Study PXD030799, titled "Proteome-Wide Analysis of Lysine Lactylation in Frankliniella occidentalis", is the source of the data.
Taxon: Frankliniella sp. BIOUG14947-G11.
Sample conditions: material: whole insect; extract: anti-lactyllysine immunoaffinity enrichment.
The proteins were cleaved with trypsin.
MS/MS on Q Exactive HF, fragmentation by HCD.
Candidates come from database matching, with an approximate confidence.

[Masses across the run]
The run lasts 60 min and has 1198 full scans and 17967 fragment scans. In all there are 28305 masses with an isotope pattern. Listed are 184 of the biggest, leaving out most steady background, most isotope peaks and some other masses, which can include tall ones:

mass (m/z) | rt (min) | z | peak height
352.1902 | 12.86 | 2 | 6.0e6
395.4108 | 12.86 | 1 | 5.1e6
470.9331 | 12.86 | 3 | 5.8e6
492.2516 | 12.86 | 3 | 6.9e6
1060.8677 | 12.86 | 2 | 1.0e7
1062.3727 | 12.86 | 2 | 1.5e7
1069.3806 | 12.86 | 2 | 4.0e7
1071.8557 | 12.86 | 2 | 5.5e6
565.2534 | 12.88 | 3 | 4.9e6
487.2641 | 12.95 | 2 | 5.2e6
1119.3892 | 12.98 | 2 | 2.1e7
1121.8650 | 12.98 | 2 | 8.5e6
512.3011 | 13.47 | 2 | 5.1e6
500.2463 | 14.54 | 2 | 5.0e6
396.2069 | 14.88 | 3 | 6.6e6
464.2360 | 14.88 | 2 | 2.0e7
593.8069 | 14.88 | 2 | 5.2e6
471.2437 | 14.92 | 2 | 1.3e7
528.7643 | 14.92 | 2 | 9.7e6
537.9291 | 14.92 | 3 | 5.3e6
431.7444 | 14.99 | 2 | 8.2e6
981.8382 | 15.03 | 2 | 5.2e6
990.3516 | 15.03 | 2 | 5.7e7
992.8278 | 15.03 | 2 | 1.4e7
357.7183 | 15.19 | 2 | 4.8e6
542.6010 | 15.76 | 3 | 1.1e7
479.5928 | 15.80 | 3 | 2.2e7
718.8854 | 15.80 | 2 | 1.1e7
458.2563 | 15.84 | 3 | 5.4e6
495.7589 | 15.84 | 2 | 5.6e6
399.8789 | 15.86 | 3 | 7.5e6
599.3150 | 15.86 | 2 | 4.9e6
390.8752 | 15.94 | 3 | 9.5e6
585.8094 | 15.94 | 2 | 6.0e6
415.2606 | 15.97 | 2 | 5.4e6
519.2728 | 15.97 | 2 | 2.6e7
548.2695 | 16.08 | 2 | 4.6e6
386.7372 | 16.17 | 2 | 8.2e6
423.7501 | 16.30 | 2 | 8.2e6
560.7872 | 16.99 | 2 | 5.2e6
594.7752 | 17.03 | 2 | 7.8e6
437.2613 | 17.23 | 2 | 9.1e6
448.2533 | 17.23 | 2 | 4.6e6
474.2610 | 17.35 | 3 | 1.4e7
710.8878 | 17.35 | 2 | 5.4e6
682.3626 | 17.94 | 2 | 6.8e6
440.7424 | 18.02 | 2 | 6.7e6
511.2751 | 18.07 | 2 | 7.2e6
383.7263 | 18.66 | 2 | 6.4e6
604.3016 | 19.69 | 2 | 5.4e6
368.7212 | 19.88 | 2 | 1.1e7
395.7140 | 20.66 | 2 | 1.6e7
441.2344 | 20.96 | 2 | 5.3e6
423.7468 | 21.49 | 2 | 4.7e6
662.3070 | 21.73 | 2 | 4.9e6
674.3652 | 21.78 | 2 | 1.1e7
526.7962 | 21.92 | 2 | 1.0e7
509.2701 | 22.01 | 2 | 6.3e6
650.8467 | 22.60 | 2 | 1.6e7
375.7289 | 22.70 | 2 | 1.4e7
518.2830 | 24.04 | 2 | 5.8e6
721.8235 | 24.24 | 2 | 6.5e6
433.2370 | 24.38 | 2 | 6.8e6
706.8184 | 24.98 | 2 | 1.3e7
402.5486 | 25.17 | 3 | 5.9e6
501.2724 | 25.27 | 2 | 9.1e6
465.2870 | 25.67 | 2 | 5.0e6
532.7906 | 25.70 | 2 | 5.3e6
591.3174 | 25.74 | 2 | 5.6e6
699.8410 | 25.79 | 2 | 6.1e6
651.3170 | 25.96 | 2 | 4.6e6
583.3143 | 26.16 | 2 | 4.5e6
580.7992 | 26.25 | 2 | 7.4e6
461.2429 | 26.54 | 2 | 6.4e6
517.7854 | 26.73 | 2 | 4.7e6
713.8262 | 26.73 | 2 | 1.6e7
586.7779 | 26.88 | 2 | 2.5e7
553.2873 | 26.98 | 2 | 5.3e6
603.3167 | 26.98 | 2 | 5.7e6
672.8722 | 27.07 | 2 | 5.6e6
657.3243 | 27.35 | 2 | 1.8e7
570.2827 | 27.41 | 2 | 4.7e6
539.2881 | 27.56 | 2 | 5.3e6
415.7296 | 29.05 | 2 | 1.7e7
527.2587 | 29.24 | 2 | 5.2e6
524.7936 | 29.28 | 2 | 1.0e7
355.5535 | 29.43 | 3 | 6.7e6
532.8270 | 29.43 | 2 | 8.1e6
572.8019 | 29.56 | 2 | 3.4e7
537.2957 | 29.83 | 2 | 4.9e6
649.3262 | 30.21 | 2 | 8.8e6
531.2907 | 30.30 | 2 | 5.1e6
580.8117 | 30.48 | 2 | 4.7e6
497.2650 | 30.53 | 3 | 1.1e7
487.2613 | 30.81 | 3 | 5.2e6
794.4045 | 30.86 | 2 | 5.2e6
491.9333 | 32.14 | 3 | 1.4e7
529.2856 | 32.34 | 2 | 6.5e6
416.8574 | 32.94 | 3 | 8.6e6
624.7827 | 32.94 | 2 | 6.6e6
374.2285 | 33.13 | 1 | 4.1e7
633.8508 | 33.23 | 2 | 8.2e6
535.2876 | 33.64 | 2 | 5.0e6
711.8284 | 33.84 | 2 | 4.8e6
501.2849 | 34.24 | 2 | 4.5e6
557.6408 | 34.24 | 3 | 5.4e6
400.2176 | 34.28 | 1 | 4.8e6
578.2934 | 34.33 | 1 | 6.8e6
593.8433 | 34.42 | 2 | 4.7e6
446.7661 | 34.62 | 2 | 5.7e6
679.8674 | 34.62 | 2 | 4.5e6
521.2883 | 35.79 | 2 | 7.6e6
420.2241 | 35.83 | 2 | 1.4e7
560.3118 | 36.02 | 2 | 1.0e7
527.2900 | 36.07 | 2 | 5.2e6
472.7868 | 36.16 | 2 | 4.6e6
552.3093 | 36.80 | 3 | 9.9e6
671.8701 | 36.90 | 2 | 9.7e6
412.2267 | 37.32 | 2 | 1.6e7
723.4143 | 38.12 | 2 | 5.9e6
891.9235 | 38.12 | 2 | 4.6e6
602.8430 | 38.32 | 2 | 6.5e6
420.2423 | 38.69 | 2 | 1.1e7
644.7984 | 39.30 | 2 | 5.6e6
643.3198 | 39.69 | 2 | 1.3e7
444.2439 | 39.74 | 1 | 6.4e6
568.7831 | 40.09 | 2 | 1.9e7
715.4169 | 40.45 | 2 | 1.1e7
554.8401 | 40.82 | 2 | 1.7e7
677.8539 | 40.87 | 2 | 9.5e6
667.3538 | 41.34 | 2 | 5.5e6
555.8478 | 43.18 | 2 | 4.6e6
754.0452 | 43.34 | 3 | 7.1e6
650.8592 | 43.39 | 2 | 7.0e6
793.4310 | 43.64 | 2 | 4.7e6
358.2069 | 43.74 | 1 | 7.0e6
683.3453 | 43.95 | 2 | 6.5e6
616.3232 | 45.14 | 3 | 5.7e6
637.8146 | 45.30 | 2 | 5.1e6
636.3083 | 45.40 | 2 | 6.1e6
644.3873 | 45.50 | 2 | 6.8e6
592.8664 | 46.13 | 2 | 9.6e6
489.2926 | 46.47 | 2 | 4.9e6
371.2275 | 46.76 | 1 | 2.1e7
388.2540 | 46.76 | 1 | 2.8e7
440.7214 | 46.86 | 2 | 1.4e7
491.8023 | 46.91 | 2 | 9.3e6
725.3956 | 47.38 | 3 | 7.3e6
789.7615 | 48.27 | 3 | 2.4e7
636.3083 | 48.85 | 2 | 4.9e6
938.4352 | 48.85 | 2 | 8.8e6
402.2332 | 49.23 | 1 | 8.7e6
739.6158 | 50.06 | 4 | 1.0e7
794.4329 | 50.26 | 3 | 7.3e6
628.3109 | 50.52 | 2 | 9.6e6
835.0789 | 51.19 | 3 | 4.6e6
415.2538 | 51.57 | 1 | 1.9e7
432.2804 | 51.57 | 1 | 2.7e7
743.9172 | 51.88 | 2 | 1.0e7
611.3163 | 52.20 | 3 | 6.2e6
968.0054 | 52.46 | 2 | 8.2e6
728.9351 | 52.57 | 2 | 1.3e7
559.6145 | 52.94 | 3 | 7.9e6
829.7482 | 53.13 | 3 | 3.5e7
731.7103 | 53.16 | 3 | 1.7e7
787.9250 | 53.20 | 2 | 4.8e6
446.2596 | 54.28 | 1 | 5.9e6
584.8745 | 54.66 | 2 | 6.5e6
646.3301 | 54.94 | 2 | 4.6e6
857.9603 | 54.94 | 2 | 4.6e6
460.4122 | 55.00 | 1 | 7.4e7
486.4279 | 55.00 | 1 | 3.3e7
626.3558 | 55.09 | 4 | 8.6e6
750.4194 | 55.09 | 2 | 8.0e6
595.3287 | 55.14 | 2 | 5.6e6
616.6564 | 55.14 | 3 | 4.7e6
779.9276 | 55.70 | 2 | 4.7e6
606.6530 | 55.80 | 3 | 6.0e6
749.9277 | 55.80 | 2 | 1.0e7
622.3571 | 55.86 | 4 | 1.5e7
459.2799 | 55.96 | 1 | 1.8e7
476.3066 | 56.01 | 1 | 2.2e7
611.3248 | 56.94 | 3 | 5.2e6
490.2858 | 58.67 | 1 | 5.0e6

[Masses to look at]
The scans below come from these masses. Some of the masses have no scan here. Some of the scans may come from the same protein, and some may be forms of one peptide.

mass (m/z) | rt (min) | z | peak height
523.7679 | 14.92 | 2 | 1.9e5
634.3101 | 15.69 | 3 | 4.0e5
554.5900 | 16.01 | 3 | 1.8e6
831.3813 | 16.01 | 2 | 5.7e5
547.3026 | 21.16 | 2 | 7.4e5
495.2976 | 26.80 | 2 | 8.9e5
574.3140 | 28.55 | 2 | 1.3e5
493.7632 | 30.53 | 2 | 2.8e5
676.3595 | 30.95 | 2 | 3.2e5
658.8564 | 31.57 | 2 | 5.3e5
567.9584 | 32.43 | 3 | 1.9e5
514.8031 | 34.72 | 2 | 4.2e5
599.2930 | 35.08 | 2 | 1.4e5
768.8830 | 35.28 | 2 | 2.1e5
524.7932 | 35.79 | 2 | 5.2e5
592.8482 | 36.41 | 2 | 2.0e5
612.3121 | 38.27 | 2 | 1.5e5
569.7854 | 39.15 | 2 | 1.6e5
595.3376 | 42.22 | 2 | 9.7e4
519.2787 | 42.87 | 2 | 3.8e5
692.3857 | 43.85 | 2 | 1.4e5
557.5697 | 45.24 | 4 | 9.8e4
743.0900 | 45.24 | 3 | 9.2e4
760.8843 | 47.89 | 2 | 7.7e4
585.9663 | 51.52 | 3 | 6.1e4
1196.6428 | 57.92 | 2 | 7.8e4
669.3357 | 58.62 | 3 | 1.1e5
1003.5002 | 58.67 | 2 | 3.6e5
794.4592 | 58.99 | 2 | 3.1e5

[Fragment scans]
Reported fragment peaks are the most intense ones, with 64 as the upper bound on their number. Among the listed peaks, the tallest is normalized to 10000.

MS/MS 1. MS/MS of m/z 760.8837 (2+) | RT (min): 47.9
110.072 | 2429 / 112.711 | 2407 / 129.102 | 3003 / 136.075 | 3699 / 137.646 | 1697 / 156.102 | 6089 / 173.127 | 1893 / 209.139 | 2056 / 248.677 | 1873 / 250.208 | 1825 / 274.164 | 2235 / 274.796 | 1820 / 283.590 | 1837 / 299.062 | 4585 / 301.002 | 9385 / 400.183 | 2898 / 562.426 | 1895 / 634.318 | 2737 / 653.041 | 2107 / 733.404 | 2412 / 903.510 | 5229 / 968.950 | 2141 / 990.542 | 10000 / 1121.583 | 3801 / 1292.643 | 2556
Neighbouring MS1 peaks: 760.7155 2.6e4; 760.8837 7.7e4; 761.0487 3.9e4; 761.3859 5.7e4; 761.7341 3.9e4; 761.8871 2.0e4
What each peak is: y6 733.40; y8 +GL 903.51; y9 +S 990.54; y10 +M 1121.58; b4 400.18; y1-H2O 129.10
Top candidate: VDNAMSGLADK(lac)VTK (0.35); another sequence or form (0.65)
Source protein: Receptor expression-enhancing protein (LOC113202657, A0A6J1S1V0, Frankliniella occidentalis), if the peptide is right

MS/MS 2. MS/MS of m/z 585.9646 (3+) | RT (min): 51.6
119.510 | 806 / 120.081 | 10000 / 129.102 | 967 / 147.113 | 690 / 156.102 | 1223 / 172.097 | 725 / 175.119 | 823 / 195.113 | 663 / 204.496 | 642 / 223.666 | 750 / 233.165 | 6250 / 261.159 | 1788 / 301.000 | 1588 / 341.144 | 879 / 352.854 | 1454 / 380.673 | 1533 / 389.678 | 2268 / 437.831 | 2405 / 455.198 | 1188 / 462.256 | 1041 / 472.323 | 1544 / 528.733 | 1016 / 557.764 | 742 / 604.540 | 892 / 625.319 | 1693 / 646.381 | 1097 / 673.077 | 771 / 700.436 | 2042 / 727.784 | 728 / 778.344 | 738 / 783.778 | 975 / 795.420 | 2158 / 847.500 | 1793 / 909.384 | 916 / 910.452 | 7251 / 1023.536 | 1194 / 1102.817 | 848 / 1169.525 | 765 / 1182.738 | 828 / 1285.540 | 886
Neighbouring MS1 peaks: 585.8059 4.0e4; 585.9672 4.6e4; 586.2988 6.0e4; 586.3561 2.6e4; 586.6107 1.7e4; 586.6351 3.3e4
What each peak is: y1 +R 175.12; y4 +ALI 472.32; y6 +ID 700.44; y7 +F 847.50; b6 778.34; b6 2+ 389.68; b7 +M 909.38; b7 2+ 455.20; b8 2+ +F 528.73; b9 +I 1169.53; b6-H2O 2+ 380.67; Imm-F 120.08
Top candidate: DTHHK(lac)SMFIDALIR (0.35); another sequence or form (0.65)
Source protein: Apolipophorins (LOC113210405, A0A9C6UD72, Frankliniella occidentalis), if the peptide is right

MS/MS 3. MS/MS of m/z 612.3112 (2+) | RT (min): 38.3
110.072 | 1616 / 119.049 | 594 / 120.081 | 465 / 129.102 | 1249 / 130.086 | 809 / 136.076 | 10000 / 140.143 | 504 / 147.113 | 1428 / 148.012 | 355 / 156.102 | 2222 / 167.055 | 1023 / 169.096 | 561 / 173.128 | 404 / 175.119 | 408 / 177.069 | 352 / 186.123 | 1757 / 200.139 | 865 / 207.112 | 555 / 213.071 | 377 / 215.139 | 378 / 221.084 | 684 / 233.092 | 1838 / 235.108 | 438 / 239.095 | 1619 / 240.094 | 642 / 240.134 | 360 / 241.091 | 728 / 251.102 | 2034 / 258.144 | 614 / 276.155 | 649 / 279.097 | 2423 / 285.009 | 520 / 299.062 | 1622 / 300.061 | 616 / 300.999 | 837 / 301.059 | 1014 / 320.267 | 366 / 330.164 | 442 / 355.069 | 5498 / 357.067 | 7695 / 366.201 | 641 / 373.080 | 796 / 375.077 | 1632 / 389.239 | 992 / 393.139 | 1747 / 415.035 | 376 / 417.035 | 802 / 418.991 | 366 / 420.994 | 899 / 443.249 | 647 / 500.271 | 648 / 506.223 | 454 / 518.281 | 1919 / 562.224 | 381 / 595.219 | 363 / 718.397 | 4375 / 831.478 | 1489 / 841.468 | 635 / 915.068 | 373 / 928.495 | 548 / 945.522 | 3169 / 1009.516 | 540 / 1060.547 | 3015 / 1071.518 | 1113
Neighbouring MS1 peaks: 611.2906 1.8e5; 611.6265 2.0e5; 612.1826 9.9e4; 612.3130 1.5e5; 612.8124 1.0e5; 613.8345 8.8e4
What each peak is: y1 +K 147.11; y2 +E 276.16; y3 +L 389.24; y4 +E 518.28; y5 +K(lac) 718.40; y6 +L 831.48; y7 +N 945.52; y8 +D 1060.55; b2 +YD 279.10; b3 +N 393.14; b4 +L 506.22; y1-H2O 129.10; y1-NH3 130.09; y2-H2O 258.14; y4-H2O 500.27; y7-NH3 928.50; a2 251.10; int(K(lac)E) 330.16; int(LK(lac)E) 443.25; Imm-Y 136.08
Top candidate: YDNLK(lac)ELEK (0.90)
Source protein: Apolipophorins (LOC113210405, A0A9C6UD72, Frankliniella occidentalis)

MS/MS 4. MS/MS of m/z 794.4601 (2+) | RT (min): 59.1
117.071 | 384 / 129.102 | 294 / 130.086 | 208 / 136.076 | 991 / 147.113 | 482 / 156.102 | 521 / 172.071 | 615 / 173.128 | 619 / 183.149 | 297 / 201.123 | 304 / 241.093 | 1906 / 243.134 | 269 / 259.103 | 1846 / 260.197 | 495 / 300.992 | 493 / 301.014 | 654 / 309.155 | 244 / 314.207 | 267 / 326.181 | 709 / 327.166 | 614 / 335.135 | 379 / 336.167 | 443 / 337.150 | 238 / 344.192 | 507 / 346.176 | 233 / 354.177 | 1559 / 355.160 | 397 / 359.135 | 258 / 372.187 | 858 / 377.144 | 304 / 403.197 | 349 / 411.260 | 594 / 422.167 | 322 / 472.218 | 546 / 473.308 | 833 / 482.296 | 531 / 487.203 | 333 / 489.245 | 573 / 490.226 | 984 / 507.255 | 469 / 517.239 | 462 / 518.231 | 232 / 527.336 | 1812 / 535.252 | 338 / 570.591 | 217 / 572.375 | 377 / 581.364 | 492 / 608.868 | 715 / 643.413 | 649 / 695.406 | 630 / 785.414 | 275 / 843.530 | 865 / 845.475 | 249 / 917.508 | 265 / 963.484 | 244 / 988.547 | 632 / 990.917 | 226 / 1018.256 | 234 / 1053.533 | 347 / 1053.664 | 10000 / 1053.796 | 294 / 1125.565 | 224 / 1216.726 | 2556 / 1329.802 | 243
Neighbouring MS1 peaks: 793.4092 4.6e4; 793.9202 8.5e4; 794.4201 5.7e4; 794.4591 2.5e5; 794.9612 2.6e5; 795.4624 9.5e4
What each peak is: y1 +K 147.11; y2 +L 260.20; y4 +NV 473.31; y5 +V 572.38; y6 +A 643.41; y7 +K(lac) 843.53; y9 +PI 1053.66; y9 2+ 527.34; y10 +Y 1216.73; y10 2+ 608.87; y11 +L 1329.80; b2 +GN 172.07; b3 +S 259.10; b4 +L 372.19; b5 +Y 535.25; y1-H2O 129.10; y1-NH3 130.09; b3-H2O 241.09; b4-H2O 354.18; b4-NH3 355.16; b5-H2O 517.24; a4 344.19; a5 507.26; int(SL-CO) 173.13; int(SL) 201.12; int(IK(lac)) 314.21; int(PIK(lac)) 411.26; int(PIK(lac)A) 482.30; int(PIK(lac)AV) 581.36; int(PIK(lac)AVN) 695.41; Imm-Y 136.08
Top candidate: GNSLYPIK(lac)AVNVLK (0.90)
Source protein: T-complex protein 1 subunit alpha (LOC113207153, A0A6J1SLI0, Frankliniella occidentalis)

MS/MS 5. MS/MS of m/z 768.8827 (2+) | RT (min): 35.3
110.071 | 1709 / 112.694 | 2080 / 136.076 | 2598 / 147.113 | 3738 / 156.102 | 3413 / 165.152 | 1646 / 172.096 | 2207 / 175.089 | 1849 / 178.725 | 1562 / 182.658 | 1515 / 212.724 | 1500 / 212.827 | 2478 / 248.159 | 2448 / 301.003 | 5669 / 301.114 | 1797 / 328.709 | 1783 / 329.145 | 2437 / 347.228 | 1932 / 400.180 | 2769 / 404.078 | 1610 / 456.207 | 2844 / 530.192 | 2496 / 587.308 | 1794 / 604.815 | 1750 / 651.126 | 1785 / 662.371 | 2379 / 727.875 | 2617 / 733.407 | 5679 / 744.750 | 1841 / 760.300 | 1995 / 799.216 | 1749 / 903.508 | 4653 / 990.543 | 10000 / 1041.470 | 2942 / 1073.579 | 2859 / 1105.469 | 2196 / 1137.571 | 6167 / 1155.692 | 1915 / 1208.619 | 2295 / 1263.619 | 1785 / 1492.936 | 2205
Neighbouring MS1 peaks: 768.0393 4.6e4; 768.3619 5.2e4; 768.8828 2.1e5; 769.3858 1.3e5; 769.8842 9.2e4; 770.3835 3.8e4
What each peak is: y1 +K 147.11; y2 +T 248.16; y3 +V 347.23; y5 +DK(lac) 662.37; y6 +A 733.41; y8 +GL 903.51; y9 +S 990.54; y10 +M(ox) 1137.57; y11 +A 1208.62; y11 2+ 604.82; b3 +VDN 329.15; b4 +A 400.18; y10-CH4SO 1073.58; b5-NH3 530.19; int(DNA) 301.11
Top candidate: VDNAM(ox)SGLADK(lac)VTK (0.90)
Source protein: Receptor expression-enhancing protein (LOC113202657, A0A6J1S1V0, Frankliniella occidentalis)

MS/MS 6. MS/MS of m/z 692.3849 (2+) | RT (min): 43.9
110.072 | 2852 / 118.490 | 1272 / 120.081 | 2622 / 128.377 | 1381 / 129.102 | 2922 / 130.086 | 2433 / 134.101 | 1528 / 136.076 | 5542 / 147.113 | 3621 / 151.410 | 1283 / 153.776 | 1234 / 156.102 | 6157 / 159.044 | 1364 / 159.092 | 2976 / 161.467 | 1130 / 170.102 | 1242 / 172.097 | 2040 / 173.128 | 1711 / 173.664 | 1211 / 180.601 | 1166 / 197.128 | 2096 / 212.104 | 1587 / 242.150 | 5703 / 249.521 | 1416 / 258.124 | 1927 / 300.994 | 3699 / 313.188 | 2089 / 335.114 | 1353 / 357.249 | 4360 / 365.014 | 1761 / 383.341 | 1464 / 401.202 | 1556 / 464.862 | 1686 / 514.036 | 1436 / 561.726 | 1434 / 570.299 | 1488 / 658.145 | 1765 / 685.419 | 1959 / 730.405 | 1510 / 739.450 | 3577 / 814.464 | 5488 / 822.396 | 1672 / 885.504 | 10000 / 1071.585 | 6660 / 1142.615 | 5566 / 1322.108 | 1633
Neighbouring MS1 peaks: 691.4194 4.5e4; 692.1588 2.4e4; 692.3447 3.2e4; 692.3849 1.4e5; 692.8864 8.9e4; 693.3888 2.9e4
What each peak is: y1 +K 147.11; y3 +PL 357.25; y5 +K(lac)Q 685.42; y6 +E 814.46; y7 +A 885.50; y8 +W 1071.59; y9 +A 1142.62; b3 +AAV 242.15; b4 +A 313.19; b6 +WA 570.30; y1-H2O 129.10; y1-NH3 130.09; int(AW) 258.12; int(AEK(lac)) 401.20; Imm-W 159.09
Top candidate: AAVAWAEK(lac)QPLK (0.90)
Source protein: S-(hydroxymethyl)glutathione dehydrogenase (LOC113203041, A0A6J1S288, Frankliniella occidentalis)

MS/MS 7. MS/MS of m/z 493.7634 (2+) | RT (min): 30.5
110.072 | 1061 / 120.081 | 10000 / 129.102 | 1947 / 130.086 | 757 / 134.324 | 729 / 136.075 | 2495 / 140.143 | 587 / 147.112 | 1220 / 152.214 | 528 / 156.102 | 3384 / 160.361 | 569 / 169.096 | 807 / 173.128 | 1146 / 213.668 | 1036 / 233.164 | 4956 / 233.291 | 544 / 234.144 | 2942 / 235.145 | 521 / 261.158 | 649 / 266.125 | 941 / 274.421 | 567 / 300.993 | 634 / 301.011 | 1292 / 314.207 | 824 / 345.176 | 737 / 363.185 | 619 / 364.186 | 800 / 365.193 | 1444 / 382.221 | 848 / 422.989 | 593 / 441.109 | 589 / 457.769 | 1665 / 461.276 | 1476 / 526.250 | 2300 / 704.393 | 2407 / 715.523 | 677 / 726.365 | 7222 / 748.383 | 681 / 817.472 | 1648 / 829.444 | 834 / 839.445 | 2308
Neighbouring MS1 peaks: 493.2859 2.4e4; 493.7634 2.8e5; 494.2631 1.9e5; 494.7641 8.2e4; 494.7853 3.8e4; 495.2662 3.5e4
What each peak is: y1 +K 147.11; y2 +S 234.14; y3 +E 363.19; y4 +Y 526.25; y5 +K(lac) 726.37; y6 +L 839.45; b2 +FL 261.16; b3 +K(lac) 461.28; y1-H2O 129.10; y1-NH3 130.09; y3-H2O 345.18; a2 233.16; int(LK(lac)) 314.21; int(K(lac)Y) 364.19; Imm-F 120.08; Imm-Y 136.08
Top candidate: FLK(lac)YESK (0.90)
Source protein: Receptor expression-enhancing protein (LOC113202657, A0A6J1S1V0, Frankliniella occidentalis)

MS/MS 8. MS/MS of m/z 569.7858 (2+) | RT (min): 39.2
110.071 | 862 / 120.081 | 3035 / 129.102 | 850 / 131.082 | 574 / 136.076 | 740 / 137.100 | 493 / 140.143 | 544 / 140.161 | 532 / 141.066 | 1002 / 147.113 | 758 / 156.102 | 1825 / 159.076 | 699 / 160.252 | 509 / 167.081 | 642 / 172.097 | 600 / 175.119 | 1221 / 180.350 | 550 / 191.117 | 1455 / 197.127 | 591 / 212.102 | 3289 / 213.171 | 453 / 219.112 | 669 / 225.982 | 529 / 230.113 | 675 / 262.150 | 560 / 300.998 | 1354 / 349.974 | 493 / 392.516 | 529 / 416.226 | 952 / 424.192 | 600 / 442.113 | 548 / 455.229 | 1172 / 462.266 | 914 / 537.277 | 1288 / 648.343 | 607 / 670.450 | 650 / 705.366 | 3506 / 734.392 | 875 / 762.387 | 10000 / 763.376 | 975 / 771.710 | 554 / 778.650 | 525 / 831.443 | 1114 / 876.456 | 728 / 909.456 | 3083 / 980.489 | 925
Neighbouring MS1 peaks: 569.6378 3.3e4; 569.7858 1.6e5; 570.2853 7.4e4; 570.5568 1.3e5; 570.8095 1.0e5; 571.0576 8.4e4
What each peak is: y1 +R 175.12; y2 +S 262.15; y3 +K(lac) 462.27; y4 +W 648.34; y5 +G 705.37; y6 +G 762.39; y7 +F 909.46; y7 2+ 455.23; y8 +A 980.49; b2 +GT 159.08; b3 +A 230.11; b2-H2O 141.07; b3-H2O 212.10; a2 131.08; int(AF-CO) 191.12; int(AF) 219.11; Imm-F 120.08
Top candidate: GTAFGGWK(lac)SR (0.90)
Source protein: S-(hydroxymethyl)glutathione dehydrogenase (LOC113203041, A0A6J1S288, Frankliniella occidentalis)

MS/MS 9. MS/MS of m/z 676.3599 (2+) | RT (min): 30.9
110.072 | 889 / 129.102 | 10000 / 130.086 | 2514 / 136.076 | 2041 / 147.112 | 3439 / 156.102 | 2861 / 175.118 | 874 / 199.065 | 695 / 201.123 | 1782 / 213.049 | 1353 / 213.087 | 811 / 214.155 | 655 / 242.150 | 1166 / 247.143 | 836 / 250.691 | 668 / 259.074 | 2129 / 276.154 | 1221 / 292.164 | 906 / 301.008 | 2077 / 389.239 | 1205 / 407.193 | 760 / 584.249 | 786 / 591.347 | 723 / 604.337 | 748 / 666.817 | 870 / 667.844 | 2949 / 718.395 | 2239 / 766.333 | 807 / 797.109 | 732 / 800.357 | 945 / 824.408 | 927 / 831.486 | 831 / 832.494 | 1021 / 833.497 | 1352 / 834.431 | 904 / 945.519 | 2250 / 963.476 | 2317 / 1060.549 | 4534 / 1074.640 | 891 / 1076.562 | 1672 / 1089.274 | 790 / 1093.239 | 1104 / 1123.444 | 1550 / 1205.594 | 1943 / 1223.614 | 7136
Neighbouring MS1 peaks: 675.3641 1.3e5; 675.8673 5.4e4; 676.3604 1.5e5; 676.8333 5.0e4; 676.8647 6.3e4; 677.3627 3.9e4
Against scan 3, this peptide measures about 128.10 Da heavier. The peaks in common include that scan's y1, y2, y3, y5, y6, y7 and y8. Shifted by that mass: that scan's b2 to 407.19 (b3 here).
What each peak is: y1 +K 147.11; y2 +E 276.15; y3 +L 389.24; y5 +K(lac)E 718.40; y6 +L 831.49; y7 +N 945.52; y8 +D 1060.55; y9 +Y 1223.61; b2 +KY 292.16; b3 +D 407.19; b6 +NLK(lac) 834.43; b7 +E 963.48; b8 +L 1076.56; b9 +E 1205.59; y1-H2O 129.10; y1-NH3 130.09; prec-NH3 2+ 667.84; Imm-Y 136.08
Top candidate: KYDNLK(lac)ELEK (0.90)
Source protein: Apolipophorins (LOC113210405, A0A9C6UD72, Frankliniella occidentalis)

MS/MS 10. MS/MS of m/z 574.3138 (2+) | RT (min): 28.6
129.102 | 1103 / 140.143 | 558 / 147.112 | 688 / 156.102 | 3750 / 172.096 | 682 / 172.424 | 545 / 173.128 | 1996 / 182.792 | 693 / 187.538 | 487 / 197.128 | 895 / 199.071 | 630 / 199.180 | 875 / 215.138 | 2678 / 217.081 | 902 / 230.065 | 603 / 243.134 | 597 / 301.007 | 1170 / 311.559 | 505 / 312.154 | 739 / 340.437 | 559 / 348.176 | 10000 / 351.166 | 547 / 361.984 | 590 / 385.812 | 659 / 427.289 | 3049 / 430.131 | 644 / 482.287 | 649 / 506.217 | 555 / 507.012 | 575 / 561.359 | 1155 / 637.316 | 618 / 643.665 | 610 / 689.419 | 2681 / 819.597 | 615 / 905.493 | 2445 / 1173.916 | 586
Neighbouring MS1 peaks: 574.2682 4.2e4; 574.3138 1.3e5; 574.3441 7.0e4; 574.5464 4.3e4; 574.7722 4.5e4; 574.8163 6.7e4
What each peak is: y1 +K 147.11; y4 +LK(lac)T 561.36; y6 +GA 689.42; y8 +SE 905.49; b2 +EI 243.13; y1-H2O 129.10; b3-H2O 312.15; a2 215.14
Top candidate: EISEGALK(lac)TK (0.40); another sequence or form (0.60)
Source protein: Heat shock 70 kDa protein 4 (LOC113216032, A0A6J1TL04, Frankliniella occidentalis), if the peptide is right

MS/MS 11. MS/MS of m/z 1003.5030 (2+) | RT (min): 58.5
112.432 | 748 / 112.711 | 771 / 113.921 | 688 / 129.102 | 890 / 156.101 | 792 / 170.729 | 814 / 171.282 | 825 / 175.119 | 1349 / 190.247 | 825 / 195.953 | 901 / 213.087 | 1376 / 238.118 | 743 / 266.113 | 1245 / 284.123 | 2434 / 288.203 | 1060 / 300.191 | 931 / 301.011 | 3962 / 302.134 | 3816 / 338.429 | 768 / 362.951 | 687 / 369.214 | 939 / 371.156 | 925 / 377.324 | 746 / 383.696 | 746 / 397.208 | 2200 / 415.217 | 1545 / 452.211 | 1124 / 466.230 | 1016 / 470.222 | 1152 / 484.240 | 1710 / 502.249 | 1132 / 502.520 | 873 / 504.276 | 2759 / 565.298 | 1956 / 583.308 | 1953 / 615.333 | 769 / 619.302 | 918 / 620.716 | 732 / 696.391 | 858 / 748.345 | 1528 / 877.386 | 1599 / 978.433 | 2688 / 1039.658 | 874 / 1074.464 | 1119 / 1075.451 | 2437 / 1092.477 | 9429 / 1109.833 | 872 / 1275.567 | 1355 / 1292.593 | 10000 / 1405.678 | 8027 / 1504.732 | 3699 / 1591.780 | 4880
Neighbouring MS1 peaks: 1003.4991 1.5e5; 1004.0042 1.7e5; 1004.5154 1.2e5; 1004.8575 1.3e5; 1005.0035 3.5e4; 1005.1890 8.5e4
What each peak is: y1 +R 175.12; y2 +I 288.20; y4 +SE 504.28; y5 +D 619.30; y6 +E 748.35; y7 +E 877.39; y8 +T 978.43; y9 +N 1092.48; y10 +K(lac) 1292.59; y11 +L 1405.68; y12 +V 1504.73; y13 +S 1591.78; b3 +ETA 302.13; b4 +L 415.22; b5 +S 502.25; y9-H2O 1074.46; y9-NH3 1075.45; y10-NH3 1275.57; b2-H2O 213.09; b3-H2O 284.12; b4-H2O 397.21; b5-H2O 484.24; b6-H2O 583.31; b7-H2O 696.39; int(LSV) 300.19
Top candidate: ETALSVLK(lac)NTEEDSEIR (0.90)
Source protein: Apolipophorins (LOC113210405, A0A9C6UD72, Frankliniella occidentalis)

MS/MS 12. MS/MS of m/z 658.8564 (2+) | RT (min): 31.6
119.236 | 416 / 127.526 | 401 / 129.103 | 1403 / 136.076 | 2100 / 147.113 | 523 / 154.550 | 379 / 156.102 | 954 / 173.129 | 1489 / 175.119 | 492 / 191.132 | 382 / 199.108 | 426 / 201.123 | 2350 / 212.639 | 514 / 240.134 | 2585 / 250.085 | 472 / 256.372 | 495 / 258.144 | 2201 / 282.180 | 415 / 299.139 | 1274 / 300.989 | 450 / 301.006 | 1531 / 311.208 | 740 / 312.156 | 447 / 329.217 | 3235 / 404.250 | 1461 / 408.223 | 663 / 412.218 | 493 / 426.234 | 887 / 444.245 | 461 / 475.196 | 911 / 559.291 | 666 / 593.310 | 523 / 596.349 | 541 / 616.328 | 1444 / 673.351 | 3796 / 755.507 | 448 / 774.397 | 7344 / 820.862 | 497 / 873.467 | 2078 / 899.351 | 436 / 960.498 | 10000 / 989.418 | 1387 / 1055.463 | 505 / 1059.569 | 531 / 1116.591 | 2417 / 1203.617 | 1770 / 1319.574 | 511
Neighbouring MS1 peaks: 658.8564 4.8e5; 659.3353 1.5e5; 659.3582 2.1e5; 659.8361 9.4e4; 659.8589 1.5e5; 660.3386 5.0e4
What each peak is: y1 +K 147.11; y3 +GK(lac) 404.25; y5 +PD 616.33; y6 +G 673.35; y7 +T 774.40; y8 +V 873.47; y9 +S 960.50; y10 +V 1059.57; y11 +G 1116.59; y12 +S 1203.62; b2 +LS 201.12; b3 +G 258.14; b5 +VS 444.25; y1-H2O 129.10; y2-H2O 329.22; y12-H2O 2+ 593.31; b3-H2O 240.13; b5-H2O 426.23; a2 173.13
Top candidate: LSGVSVTGPDGK(lac)K (0.90)
Source protein: Apolipophorins (LOC113210405, A0A9C6UD72, Frankliniella occidentalis)

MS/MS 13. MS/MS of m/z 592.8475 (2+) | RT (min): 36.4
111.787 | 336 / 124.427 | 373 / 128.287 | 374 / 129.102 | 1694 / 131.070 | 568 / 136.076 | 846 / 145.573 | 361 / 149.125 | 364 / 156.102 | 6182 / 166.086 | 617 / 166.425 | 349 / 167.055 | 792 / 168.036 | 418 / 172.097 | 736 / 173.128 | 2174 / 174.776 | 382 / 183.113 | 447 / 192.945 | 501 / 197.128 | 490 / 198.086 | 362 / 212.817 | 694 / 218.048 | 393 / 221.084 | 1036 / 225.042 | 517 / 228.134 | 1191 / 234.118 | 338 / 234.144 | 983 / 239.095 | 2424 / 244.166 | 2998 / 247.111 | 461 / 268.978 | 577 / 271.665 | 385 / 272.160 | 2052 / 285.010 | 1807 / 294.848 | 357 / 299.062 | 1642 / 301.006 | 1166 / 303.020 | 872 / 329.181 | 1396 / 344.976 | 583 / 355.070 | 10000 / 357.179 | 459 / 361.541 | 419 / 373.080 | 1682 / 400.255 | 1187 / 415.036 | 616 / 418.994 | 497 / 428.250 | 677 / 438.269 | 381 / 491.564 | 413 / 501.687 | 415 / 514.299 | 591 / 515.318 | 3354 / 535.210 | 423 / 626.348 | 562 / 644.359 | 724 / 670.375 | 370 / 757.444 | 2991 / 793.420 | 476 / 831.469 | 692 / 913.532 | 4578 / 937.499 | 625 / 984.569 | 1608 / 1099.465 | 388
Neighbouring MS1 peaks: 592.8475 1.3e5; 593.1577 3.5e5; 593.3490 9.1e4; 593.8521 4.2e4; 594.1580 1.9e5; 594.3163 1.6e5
What each peak is: y2 +SK 234.14; y5 +PAI 515.32; y6 +E 644.36; y7 +L 757.44; y9 +GV 913.53; y10 +A 984.57; b2 +K(lac)A 272.16; b3 +G 329.18; b4 +V 428.25; b6 +LE 670.38; y1-H2O 129.10; y4-H2O 400.26; y6-H2O 626.35; a1 173.13; a2 244.17; int(AGV) 228.13
Top candidate: K(lac)AGVLEPAISK (0.90)
Source protein: T-complex protein 1 subunit alpha (LOC113207153, A0A6J1SLI0, Frankliniella occidentalis)

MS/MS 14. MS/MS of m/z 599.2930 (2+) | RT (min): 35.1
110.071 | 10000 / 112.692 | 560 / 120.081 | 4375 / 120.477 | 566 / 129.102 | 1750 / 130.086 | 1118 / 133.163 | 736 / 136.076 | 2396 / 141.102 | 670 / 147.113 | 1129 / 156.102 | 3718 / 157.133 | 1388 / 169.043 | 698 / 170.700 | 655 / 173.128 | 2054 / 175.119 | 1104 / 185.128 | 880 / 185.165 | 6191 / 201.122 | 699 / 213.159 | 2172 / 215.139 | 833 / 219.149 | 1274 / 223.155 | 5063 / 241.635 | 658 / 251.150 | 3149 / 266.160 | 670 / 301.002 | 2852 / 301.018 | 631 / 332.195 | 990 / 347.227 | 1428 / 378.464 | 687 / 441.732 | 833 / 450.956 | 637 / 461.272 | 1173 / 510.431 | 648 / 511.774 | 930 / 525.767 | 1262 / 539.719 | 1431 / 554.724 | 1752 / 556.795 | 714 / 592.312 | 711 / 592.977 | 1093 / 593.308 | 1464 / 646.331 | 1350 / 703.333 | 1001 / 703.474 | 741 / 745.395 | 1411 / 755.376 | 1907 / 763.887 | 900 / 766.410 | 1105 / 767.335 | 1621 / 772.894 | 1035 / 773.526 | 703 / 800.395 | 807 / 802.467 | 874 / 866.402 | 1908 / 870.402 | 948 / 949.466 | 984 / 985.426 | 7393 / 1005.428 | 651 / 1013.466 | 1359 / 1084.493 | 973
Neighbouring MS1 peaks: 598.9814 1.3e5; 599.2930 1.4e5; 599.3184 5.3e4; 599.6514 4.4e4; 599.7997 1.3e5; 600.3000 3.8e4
What each peak is: y1 +K 147.11; y2 +K(lac) 347.23; y3 +N 461.27; y4 +M 592.31; y5 +Y 755.38; y6 +D 870.40; y7 +D 985.43; y8 +V 1084.49; b2 +LV 213.16; y1-H2O 129.10; y1-NH3 130.09; a2 185.17; Imm-Y 136.08
Top candidate: LVDDYMNK(lac)K (0.90)
Source protein: S-(hydroxymethyl)glutathione dehydrogenase (LOC113203041, A0A6J1S288, Frankliniella occidentalis)

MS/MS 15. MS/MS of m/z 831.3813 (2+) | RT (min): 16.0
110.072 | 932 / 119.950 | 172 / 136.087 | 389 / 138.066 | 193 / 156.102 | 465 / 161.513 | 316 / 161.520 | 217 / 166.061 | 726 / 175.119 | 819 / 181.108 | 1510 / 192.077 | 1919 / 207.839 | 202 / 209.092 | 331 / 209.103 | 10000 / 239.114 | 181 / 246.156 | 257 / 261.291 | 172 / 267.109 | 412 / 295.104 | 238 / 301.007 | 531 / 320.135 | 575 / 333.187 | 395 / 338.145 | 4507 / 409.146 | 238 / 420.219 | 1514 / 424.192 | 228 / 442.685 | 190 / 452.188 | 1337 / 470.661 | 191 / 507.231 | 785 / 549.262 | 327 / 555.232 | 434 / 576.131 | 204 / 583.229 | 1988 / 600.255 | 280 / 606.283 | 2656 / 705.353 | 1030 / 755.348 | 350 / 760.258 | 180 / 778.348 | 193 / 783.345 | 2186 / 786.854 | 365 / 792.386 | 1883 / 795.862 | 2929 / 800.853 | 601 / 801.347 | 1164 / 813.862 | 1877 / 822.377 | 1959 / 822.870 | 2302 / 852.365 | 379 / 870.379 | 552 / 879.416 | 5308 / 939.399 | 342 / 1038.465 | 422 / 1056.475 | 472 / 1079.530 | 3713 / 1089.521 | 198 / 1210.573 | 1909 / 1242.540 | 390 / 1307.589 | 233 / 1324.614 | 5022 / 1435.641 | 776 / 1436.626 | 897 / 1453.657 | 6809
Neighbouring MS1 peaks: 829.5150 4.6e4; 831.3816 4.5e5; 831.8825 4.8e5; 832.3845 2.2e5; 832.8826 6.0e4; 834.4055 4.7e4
What each peak is: y1 +R 175.12; y2 +A 246.16; y3 +S 333.19; y4 +S 420.22; y5 +E 549.26; y6 +G 606.28; y7 +V 705.35; y8 +S 792.39; y9 +S 879.42; y10 +K(lac) 1079.53; y11 +M 1210.57; y12 +N 1324.61; y13 +E 1453.66; y14 2+ +H 795.86; b2 +AH 209.10; b3 +E 338.15; b4 +N 452.19; b5 +M 583.23; b6 +K(lac) 783.35; b7 +S 870.38; b9 +SV 1056.48; b11 +GE 1242.54; y12-NH3 1307.59; y13-H2O 1435.64; y13-NH3 1436.63; y14-H2O 2+ 786.85; b3-H2O 320.14; b7-H2O 852.37; b8-H2O 939.40; b9-H2O 1038.47; a2 181.11; a4 424.19; a5 555.23; a6 755.35; prec-H2O 2+ 822.38; prec-NH3 2+ 822.87; int(HE-CO) 239.11; int(HE) 267.11; Imm-H 110.07
Top candidate: AHENMK(lac)SSVGESSAR (0.90)
Source protein: Apolipophorins (LOC113210405, A0A9C6UD72, Frankliniella occidentalis)

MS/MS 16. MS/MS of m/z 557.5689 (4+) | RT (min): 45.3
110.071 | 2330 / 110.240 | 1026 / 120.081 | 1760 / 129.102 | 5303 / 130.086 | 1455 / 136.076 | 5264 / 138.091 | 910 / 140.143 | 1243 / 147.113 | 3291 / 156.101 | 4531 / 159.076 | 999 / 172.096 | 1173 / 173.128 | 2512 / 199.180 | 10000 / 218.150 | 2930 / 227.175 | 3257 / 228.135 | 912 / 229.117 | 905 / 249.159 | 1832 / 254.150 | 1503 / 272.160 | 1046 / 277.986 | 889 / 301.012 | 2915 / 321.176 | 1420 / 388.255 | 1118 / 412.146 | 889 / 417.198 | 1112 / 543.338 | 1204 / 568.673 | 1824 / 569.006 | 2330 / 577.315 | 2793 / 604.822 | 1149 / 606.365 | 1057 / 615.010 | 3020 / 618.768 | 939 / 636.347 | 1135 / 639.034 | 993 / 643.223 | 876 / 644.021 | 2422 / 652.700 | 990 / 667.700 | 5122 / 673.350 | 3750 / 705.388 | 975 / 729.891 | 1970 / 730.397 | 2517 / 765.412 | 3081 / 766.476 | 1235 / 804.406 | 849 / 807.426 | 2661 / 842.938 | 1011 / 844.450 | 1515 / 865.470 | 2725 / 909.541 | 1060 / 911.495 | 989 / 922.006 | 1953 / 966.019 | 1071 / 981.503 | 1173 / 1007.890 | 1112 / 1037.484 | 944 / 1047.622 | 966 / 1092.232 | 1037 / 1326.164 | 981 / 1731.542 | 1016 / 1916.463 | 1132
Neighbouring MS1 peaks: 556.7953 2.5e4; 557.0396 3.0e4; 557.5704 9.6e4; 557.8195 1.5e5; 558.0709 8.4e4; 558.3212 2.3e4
What each peak is: y1 +K 147.11; y2 +A 218.15; y4 +AV 388.26; y8 844.45; y9 +H 981.50; y11 2+ +NI 604.82; y12 2+ +H 673.35; y13 2+ +I 729.89; y14 2+ +A 765.41; y15 2+ +K(lac) 865.47; y15 3+ 577.32; y16 2+ +L 922.01; y16 3+ 615.01; y17 3+ +S 644.02; y18 3+ +A 667.70; y19 3+ +I 705.39; b2 +II 227.18; y1-H2O 129.10; y1-NH3 130.09; b16-H2O 2+ 911.50; a2 199.18; int(AS) 159.08; int(NI) 228.14; int(K(lac)A) 272.16; Imm-H 110.07; y13 2+ isotope 730.40
Top candidate: IIASLK(lac)AIHNIHNLNDAVAK (0.90)
Source protein: Apolipophorins (LOC113210405, A0A9C6UD72, Frankliniella occidentalis)

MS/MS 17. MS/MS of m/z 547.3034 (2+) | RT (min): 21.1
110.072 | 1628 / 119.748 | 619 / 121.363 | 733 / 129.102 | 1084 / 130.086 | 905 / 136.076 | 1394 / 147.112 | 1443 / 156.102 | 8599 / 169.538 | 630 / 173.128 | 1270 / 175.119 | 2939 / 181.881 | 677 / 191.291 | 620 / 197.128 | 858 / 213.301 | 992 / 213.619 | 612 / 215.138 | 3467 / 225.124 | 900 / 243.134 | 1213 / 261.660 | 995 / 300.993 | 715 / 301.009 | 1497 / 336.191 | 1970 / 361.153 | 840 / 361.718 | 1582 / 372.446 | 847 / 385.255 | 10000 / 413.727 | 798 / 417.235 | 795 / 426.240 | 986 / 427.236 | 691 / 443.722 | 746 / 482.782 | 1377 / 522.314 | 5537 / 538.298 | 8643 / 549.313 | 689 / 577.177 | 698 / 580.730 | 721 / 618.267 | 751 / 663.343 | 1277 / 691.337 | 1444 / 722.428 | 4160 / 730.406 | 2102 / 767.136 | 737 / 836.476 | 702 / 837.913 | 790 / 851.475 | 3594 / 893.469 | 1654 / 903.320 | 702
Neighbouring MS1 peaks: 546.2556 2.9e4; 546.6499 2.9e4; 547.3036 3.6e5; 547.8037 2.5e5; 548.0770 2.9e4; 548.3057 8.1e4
What each peak is: y1 +R 175.12; y3 +PL 385.26; y4 +H 522.31; y4 2+ 261.66; y5 +K(lac) 722.43; y5 2+ 361.72; y6 +E 851.48; y6 2+ 426.24; y7 2+ +L 482.78; b2 +EL 243.13; y6-H2O 2+ 417.24; b2-H2O 225.12; b5-H2O 691.34; a2 215.14; prec-H2O 2+ 538.30; Imm-H 110.07
Top candidate: ELEK(lac)HPLR (0.75); another sequence or form (0.25)
Source protein: Apolipophorins (LOC113210405, A0A9C6UD72, Frankliniella occidentalis), if the peptide is right

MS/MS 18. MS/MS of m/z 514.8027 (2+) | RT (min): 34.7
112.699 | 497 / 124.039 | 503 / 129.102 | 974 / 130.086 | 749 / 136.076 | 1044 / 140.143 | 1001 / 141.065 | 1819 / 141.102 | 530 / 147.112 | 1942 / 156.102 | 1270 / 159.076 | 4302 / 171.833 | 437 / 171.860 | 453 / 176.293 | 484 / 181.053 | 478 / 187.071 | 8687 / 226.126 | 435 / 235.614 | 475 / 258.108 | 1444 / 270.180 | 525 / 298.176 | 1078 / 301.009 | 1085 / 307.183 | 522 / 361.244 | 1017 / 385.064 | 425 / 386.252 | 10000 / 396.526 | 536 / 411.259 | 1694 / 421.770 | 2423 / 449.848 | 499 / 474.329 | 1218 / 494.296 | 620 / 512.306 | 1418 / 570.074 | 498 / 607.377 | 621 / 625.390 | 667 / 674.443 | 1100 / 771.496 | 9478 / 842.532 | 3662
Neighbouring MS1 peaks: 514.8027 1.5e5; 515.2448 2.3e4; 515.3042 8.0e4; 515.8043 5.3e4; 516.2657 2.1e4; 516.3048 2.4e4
What each peak is: y1 +K 147.11; y3 +TL 361.24; y4 +L 474.33; y5 +K(lac) 674.44; y6 +P 771.50; y6 2+ 386.25; y7 +A 842.53; y7 2+ 421.77; b2 +GE 187.07; b3 +A 258.11; y1-H2O 129.10; y1-NH3 130.09; a2 159.08; int(PK(lac)-CO) 270.18; int(PK(lac)) 298.18; int(PK(lac)L) 411.26; int(PK(lac)LT) 512.31; int(PK(lac)LTL) 625.39
Top candidate: GEAPK(lac)LTLK (0.90)
Source protein: Apolipophorins (LOC113210405, A0A9C6UD72, Frankliniella occidentalis)

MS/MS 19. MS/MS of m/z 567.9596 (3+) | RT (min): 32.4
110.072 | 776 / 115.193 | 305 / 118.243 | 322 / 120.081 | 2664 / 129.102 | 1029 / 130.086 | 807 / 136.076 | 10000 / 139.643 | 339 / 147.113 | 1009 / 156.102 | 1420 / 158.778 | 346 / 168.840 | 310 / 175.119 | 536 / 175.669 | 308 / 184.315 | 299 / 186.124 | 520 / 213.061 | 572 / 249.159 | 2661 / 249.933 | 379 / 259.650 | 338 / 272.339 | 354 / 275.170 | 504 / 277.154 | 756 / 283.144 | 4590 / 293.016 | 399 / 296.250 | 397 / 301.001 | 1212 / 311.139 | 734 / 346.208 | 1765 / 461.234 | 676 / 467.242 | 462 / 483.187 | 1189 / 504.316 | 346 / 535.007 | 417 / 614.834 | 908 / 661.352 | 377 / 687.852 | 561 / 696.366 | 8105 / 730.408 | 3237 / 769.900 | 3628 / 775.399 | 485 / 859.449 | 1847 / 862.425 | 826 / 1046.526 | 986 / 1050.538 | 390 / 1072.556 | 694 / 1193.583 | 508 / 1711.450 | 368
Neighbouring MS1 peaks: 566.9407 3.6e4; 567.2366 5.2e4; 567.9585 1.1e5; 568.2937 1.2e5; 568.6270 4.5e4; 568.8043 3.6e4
What each peak is: y1 +K 147.11; y3 +GA 275.17; y4 +A 346.21; y5 +D 461.23; y6 +K(lac) 661.35; y7 +N 775.40; y8 +S 862.43; y10 +PL 1072.56; y11 2+ +R 614.83; y12 2+ +Y 696.37; y13 2+ +F 769.90; b2 +YF 311.14; y1-H2O 129.10; y1-NH3 130.09; y12-NH3 2+ 687.85; a2 283.14; int(FYR) 467.24; Imm-F 120.08; Imm-Y 136.08
Top candidate: YFYRPLSNK(lac)DAGAK (0.90)
Source protein: Apolipophorins (LOC113210405, A0A9C6UD72, Frankliniella occidentalis)

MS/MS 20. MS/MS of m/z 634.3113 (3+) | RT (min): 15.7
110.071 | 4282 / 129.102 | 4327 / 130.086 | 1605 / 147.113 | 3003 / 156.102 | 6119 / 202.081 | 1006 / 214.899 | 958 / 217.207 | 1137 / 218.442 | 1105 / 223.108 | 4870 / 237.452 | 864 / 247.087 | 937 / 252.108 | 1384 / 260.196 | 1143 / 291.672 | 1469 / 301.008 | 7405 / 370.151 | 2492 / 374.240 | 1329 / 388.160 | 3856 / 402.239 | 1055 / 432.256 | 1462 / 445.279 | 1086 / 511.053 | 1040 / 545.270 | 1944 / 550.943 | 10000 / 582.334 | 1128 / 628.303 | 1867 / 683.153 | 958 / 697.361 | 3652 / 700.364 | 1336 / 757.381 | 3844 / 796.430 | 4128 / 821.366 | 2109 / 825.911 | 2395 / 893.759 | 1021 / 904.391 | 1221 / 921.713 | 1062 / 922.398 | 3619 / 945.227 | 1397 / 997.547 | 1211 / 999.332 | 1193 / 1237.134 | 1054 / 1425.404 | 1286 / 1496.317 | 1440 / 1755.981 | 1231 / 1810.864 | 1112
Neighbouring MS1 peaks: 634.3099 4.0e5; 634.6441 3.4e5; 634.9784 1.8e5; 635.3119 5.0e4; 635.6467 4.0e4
What each peak is: y1 +K 147.11; y2 +L 260.20; y3 +N 374.24; y4 +A 445.28; y5 +H 582.33; y5 2+ 291.67; y6 +D 697.36; y7 +V 796.43; y12 2+ 700.36; y13 2+ +N 757.38; y14 2+ +H 825.91; y14 3+ 550.94; b3 +SYH 388.16; b14 2+ 821.37; y1-H2O 129.10; y1-NH3 130.09; b3-H2O 370.15; a2 223.11; prec-H2O 3+ 628.30; int(NS) 202.08; int(HN) 252.11; Imm-H 110.07
Top candidate: SYHNSSQTK(lac)VDHANLK (0.85); another sequence or form (0.15)
Source protein: T-complex protein 1 subunit alpha (LOC113207153, A0A6J1SLI0, Frankliniella occidentalis)

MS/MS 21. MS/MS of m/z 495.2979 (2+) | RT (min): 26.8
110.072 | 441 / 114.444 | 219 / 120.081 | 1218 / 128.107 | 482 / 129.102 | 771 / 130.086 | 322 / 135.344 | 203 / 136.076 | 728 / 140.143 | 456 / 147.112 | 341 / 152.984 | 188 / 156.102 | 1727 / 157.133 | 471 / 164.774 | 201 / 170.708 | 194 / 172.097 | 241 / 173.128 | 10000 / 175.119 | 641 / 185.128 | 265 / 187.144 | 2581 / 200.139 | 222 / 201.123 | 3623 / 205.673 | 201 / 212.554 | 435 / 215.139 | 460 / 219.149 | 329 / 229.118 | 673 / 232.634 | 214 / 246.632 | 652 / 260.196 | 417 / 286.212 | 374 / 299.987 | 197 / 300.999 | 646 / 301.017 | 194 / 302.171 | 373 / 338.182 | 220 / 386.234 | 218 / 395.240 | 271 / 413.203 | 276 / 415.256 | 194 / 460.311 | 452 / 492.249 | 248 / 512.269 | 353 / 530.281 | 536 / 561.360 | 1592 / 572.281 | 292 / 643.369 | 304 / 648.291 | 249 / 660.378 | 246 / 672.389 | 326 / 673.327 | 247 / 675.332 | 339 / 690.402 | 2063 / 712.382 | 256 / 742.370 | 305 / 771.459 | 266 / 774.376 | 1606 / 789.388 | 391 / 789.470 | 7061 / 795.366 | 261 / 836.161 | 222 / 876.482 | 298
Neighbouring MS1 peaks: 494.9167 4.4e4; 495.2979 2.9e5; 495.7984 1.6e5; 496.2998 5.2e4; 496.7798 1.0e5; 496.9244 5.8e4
What each peak is: y1 +K 147.11; y2 +I 260.20; y3 +K(lac) 460.31; y4 +T 561.36; y5 +E 690.40; y6 +V 789.47; y6 2+ 395.24; b2 +TV 201.12; b5 +VET 530.28; y1-H2O 129.10; y1-NH3 130.09; y5-H2O 672.39; y6-H2O 771.46; y6-H2O 2+ 386.23; b5-H2O 512.27; b6-H2O 712.38; a2 173.13; int(VE) 229.12; int(TK(lac)) 302.17; int(TK(lac)I) 415.26
Top candidate: TVVETK(lac)IK (0.75); another sequence or form (0.25)
Source protein: Apolipophorins (LOC113210405, A0A9C6UD72, Frankliniella occidentalis), if the peptide is right

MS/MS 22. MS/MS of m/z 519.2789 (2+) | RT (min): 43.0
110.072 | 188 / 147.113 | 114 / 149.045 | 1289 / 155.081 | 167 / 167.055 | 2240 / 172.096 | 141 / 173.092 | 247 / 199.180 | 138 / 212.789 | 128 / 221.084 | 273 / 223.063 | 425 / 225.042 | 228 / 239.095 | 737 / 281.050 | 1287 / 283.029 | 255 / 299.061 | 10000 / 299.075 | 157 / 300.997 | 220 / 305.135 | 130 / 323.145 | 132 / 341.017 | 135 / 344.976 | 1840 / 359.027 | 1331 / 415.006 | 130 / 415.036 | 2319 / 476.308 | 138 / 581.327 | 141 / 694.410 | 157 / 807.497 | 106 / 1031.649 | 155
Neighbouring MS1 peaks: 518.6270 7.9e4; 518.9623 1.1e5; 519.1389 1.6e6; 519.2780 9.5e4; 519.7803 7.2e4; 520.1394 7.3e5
What each peak is: y1 +K 147.11; y4 +K(lac)AY 581.33; y5 +L 694.41; y6 +I 807.50
Top candidate: DDILK(lac)AYK (0.30); DDILKAYK(lac) (0.05); another sequence or form (0.65)
Source protein: Apolipophorins (LOC113210405, A0A9C6UD72, Frankliniella occidentalis), if the peptide is right

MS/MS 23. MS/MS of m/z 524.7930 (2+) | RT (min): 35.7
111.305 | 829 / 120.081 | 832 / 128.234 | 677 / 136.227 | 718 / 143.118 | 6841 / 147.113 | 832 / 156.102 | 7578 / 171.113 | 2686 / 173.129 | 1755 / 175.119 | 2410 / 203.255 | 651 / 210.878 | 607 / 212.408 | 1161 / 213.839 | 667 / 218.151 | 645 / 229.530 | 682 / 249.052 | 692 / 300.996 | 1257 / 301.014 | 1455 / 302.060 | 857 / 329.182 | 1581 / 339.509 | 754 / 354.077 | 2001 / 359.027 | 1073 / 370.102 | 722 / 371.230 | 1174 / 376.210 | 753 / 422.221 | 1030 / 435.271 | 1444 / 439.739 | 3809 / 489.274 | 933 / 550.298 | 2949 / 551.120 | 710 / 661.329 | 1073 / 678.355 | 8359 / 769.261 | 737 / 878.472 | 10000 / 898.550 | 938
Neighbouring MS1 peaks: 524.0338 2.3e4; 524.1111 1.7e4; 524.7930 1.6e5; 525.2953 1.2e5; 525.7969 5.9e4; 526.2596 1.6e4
What each peak is: y1 +R 175.12; y3 +FI 435.27; y4 +D 550.30; y5 +Q 678.36; y6 +K(lac) 878.47; y6 2+ 439.74; y7 2+ +V 489.27; b2 +AV 171.11; b3 +K(lac) 371.23; y5-NH3 661.33; a2 143.12; int(K(lac)Q) 329.18; Imm-F 120.08
Top candidate: AVK(lac)QDFIR (0.90)
Source protein: Protein odr-4 homolog (LOC113205513, A0A6J1SEA5, Frankliniella occidentalis)

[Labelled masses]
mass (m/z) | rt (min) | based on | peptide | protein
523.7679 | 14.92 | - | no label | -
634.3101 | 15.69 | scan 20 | SYHNSSQTK(lac)VDHANLK | T-complex protein 1 subunit alpha (A0A6J1SLI0)
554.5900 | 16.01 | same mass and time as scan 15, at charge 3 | AHENMK(lac)SSVGESSAR | Apolipophorins (A0A9C6UD72)
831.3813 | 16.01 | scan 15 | AHENMK(lac)SSVGESSAR | Apolipophorins (A0A9C6UD72)
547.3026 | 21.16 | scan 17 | ELEK(lac)HPLR (uncertain) | Apolipophorins (A0A9C6UD72), if the peptide is right
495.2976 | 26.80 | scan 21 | TVVETK(lac)IK (uncertain) | Apolipophorins (A0A9C6UD72), if the peptide is right
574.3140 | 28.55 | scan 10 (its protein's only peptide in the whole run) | EISEGALK(lac)TK (only a guess) | Heat shock 70 kDa protein 4 (A0A6J1TL04), if the peptide is right (rests on one peptide)
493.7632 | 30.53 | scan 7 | FLK(lac)YESK | Receptor expression-enhancing protein (A0A6J1S1V0)
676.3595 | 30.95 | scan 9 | KYDNLK(lac)ELEK | Apolipophorins (A0A9C6UD72)
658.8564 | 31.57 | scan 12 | LSGVSVTGPDGK(lac)K | Apolipophorins (A0A9C6UD72)
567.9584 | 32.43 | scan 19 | YFYRPLSNK(lac)DAGAK | Apolipophorins (A0A9C6UD72)
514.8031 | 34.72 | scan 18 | GEAPK(lac)LTLK | Apolipophorins (A0A9C6UD72)
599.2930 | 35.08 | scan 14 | LVDDYMNK(lac)K | S-(hydroxymethyl)glutathione dehydrogenase (A0A6J1S288)
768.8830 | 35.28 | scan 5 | VDNAM(ox)SGLADK(lac)VTK | Receptor expression-enhancing protein (A0A6J1S1V0)
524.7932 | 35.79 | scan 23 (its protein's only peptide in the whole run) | AVK(lac)QDFIR | Protein odr-4 homolog (A0A6J1SEA5) (rests on one peptide)
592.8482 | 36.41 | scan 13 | K(lac)AGVLEPAISK | T-complex protein 1 subunit alpha (A0A6J1SLI0)
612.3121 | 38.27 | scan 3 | YDNLK(lac)ELEK | Apolipophorins (A0A9C6UD72)
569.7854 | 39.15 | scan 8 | GTAFGGWK(lac)SR | S-(hydroxymethyl)glutathione dehydrogenase (A0A6J1S288)
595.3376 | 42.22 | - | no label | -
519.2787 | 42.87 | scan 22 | DDILK(lac)AYK (only a guess) | Apolipophorins (A0A9C6UD72), if the peptide is right
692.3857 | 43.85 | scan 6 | AAVAWAEK(lac)QPLK | S-(hydroxymethyl)glutathione dehydrogenase (A0A6J1S288)
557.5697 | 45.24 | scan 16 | IIASLK(lac)AIHNIHNLNDAVAK | Apolipophorins (A0A9C6UD72)
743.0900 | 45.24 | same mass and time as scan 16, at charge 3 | IIASLK(lac)AIHNIHNLNDAVAK | Apolipophorins (A0A9C6UD72)
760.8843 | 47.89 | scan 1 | VDNAMSGLADK(lac)VTK (only a guess) | Receptor expression-enhancing protein (A0A6J1S1V0), if the peptide is right
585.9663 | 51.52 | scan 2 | DTHHK(lac)SMFIDALIR (only a guess) | Apolipophorins (A0A9C6UD72), if the peptide is right
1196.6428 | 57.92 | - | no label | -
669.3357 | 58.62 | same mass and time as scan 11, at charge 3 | ETALSVLK(lac)NTEEDSEIR | Apolipophorins (A0A9C6UD72)
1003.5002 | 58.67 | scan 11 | ETALSVLK(lac)NTEEDSEIR | Apolipophorins (A0A9C6UD72)
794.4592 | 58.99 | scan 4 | GNSLYPIK(lac)AVNVLK | T-complex protein 1 subunit alpha (A0A6J1SLI0)

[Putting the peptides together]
- Scans 3, 9, 11, 12, 15, 16, 18 and 19: 8 peptides of Apolipophorins (LOC113210405, A0A9C6UD72, Frankliniella occidentalis). These scans cover residues 66-74, 91-112, 246-259, 311-325, 467-486 and 520-536 of its 3418 residues. Scans 2, 17, 21 and 22 may belong here too.
- Scans 4, 13 and 20: 3 peptides of T-complex protein 1 subunit alpha (LOC113207153, A0A6J1SLI0, Frankliniella occidentalis). These scans cover residues 189-202, 472-487 and 503-513 of its 555 residues.
- Scans 5 and 7: 2 peptides of Receptor expression-enhancing protein (LOC113202657, A0A6J1S1V0, Frankliniella occidentalis). These scans cover residues 146-166 of its 180 residues. Scan 1 may belong here too.
- Scans 6, 8 and 14: 3 peptides of S-(hydroxymethyl)glutathione dehydrogenase (LOC113203041, A0A6J1S288, Frankliniella occidentalis). These scans cover residues 13-24, 319-328 and 334-342 of its 377 residues.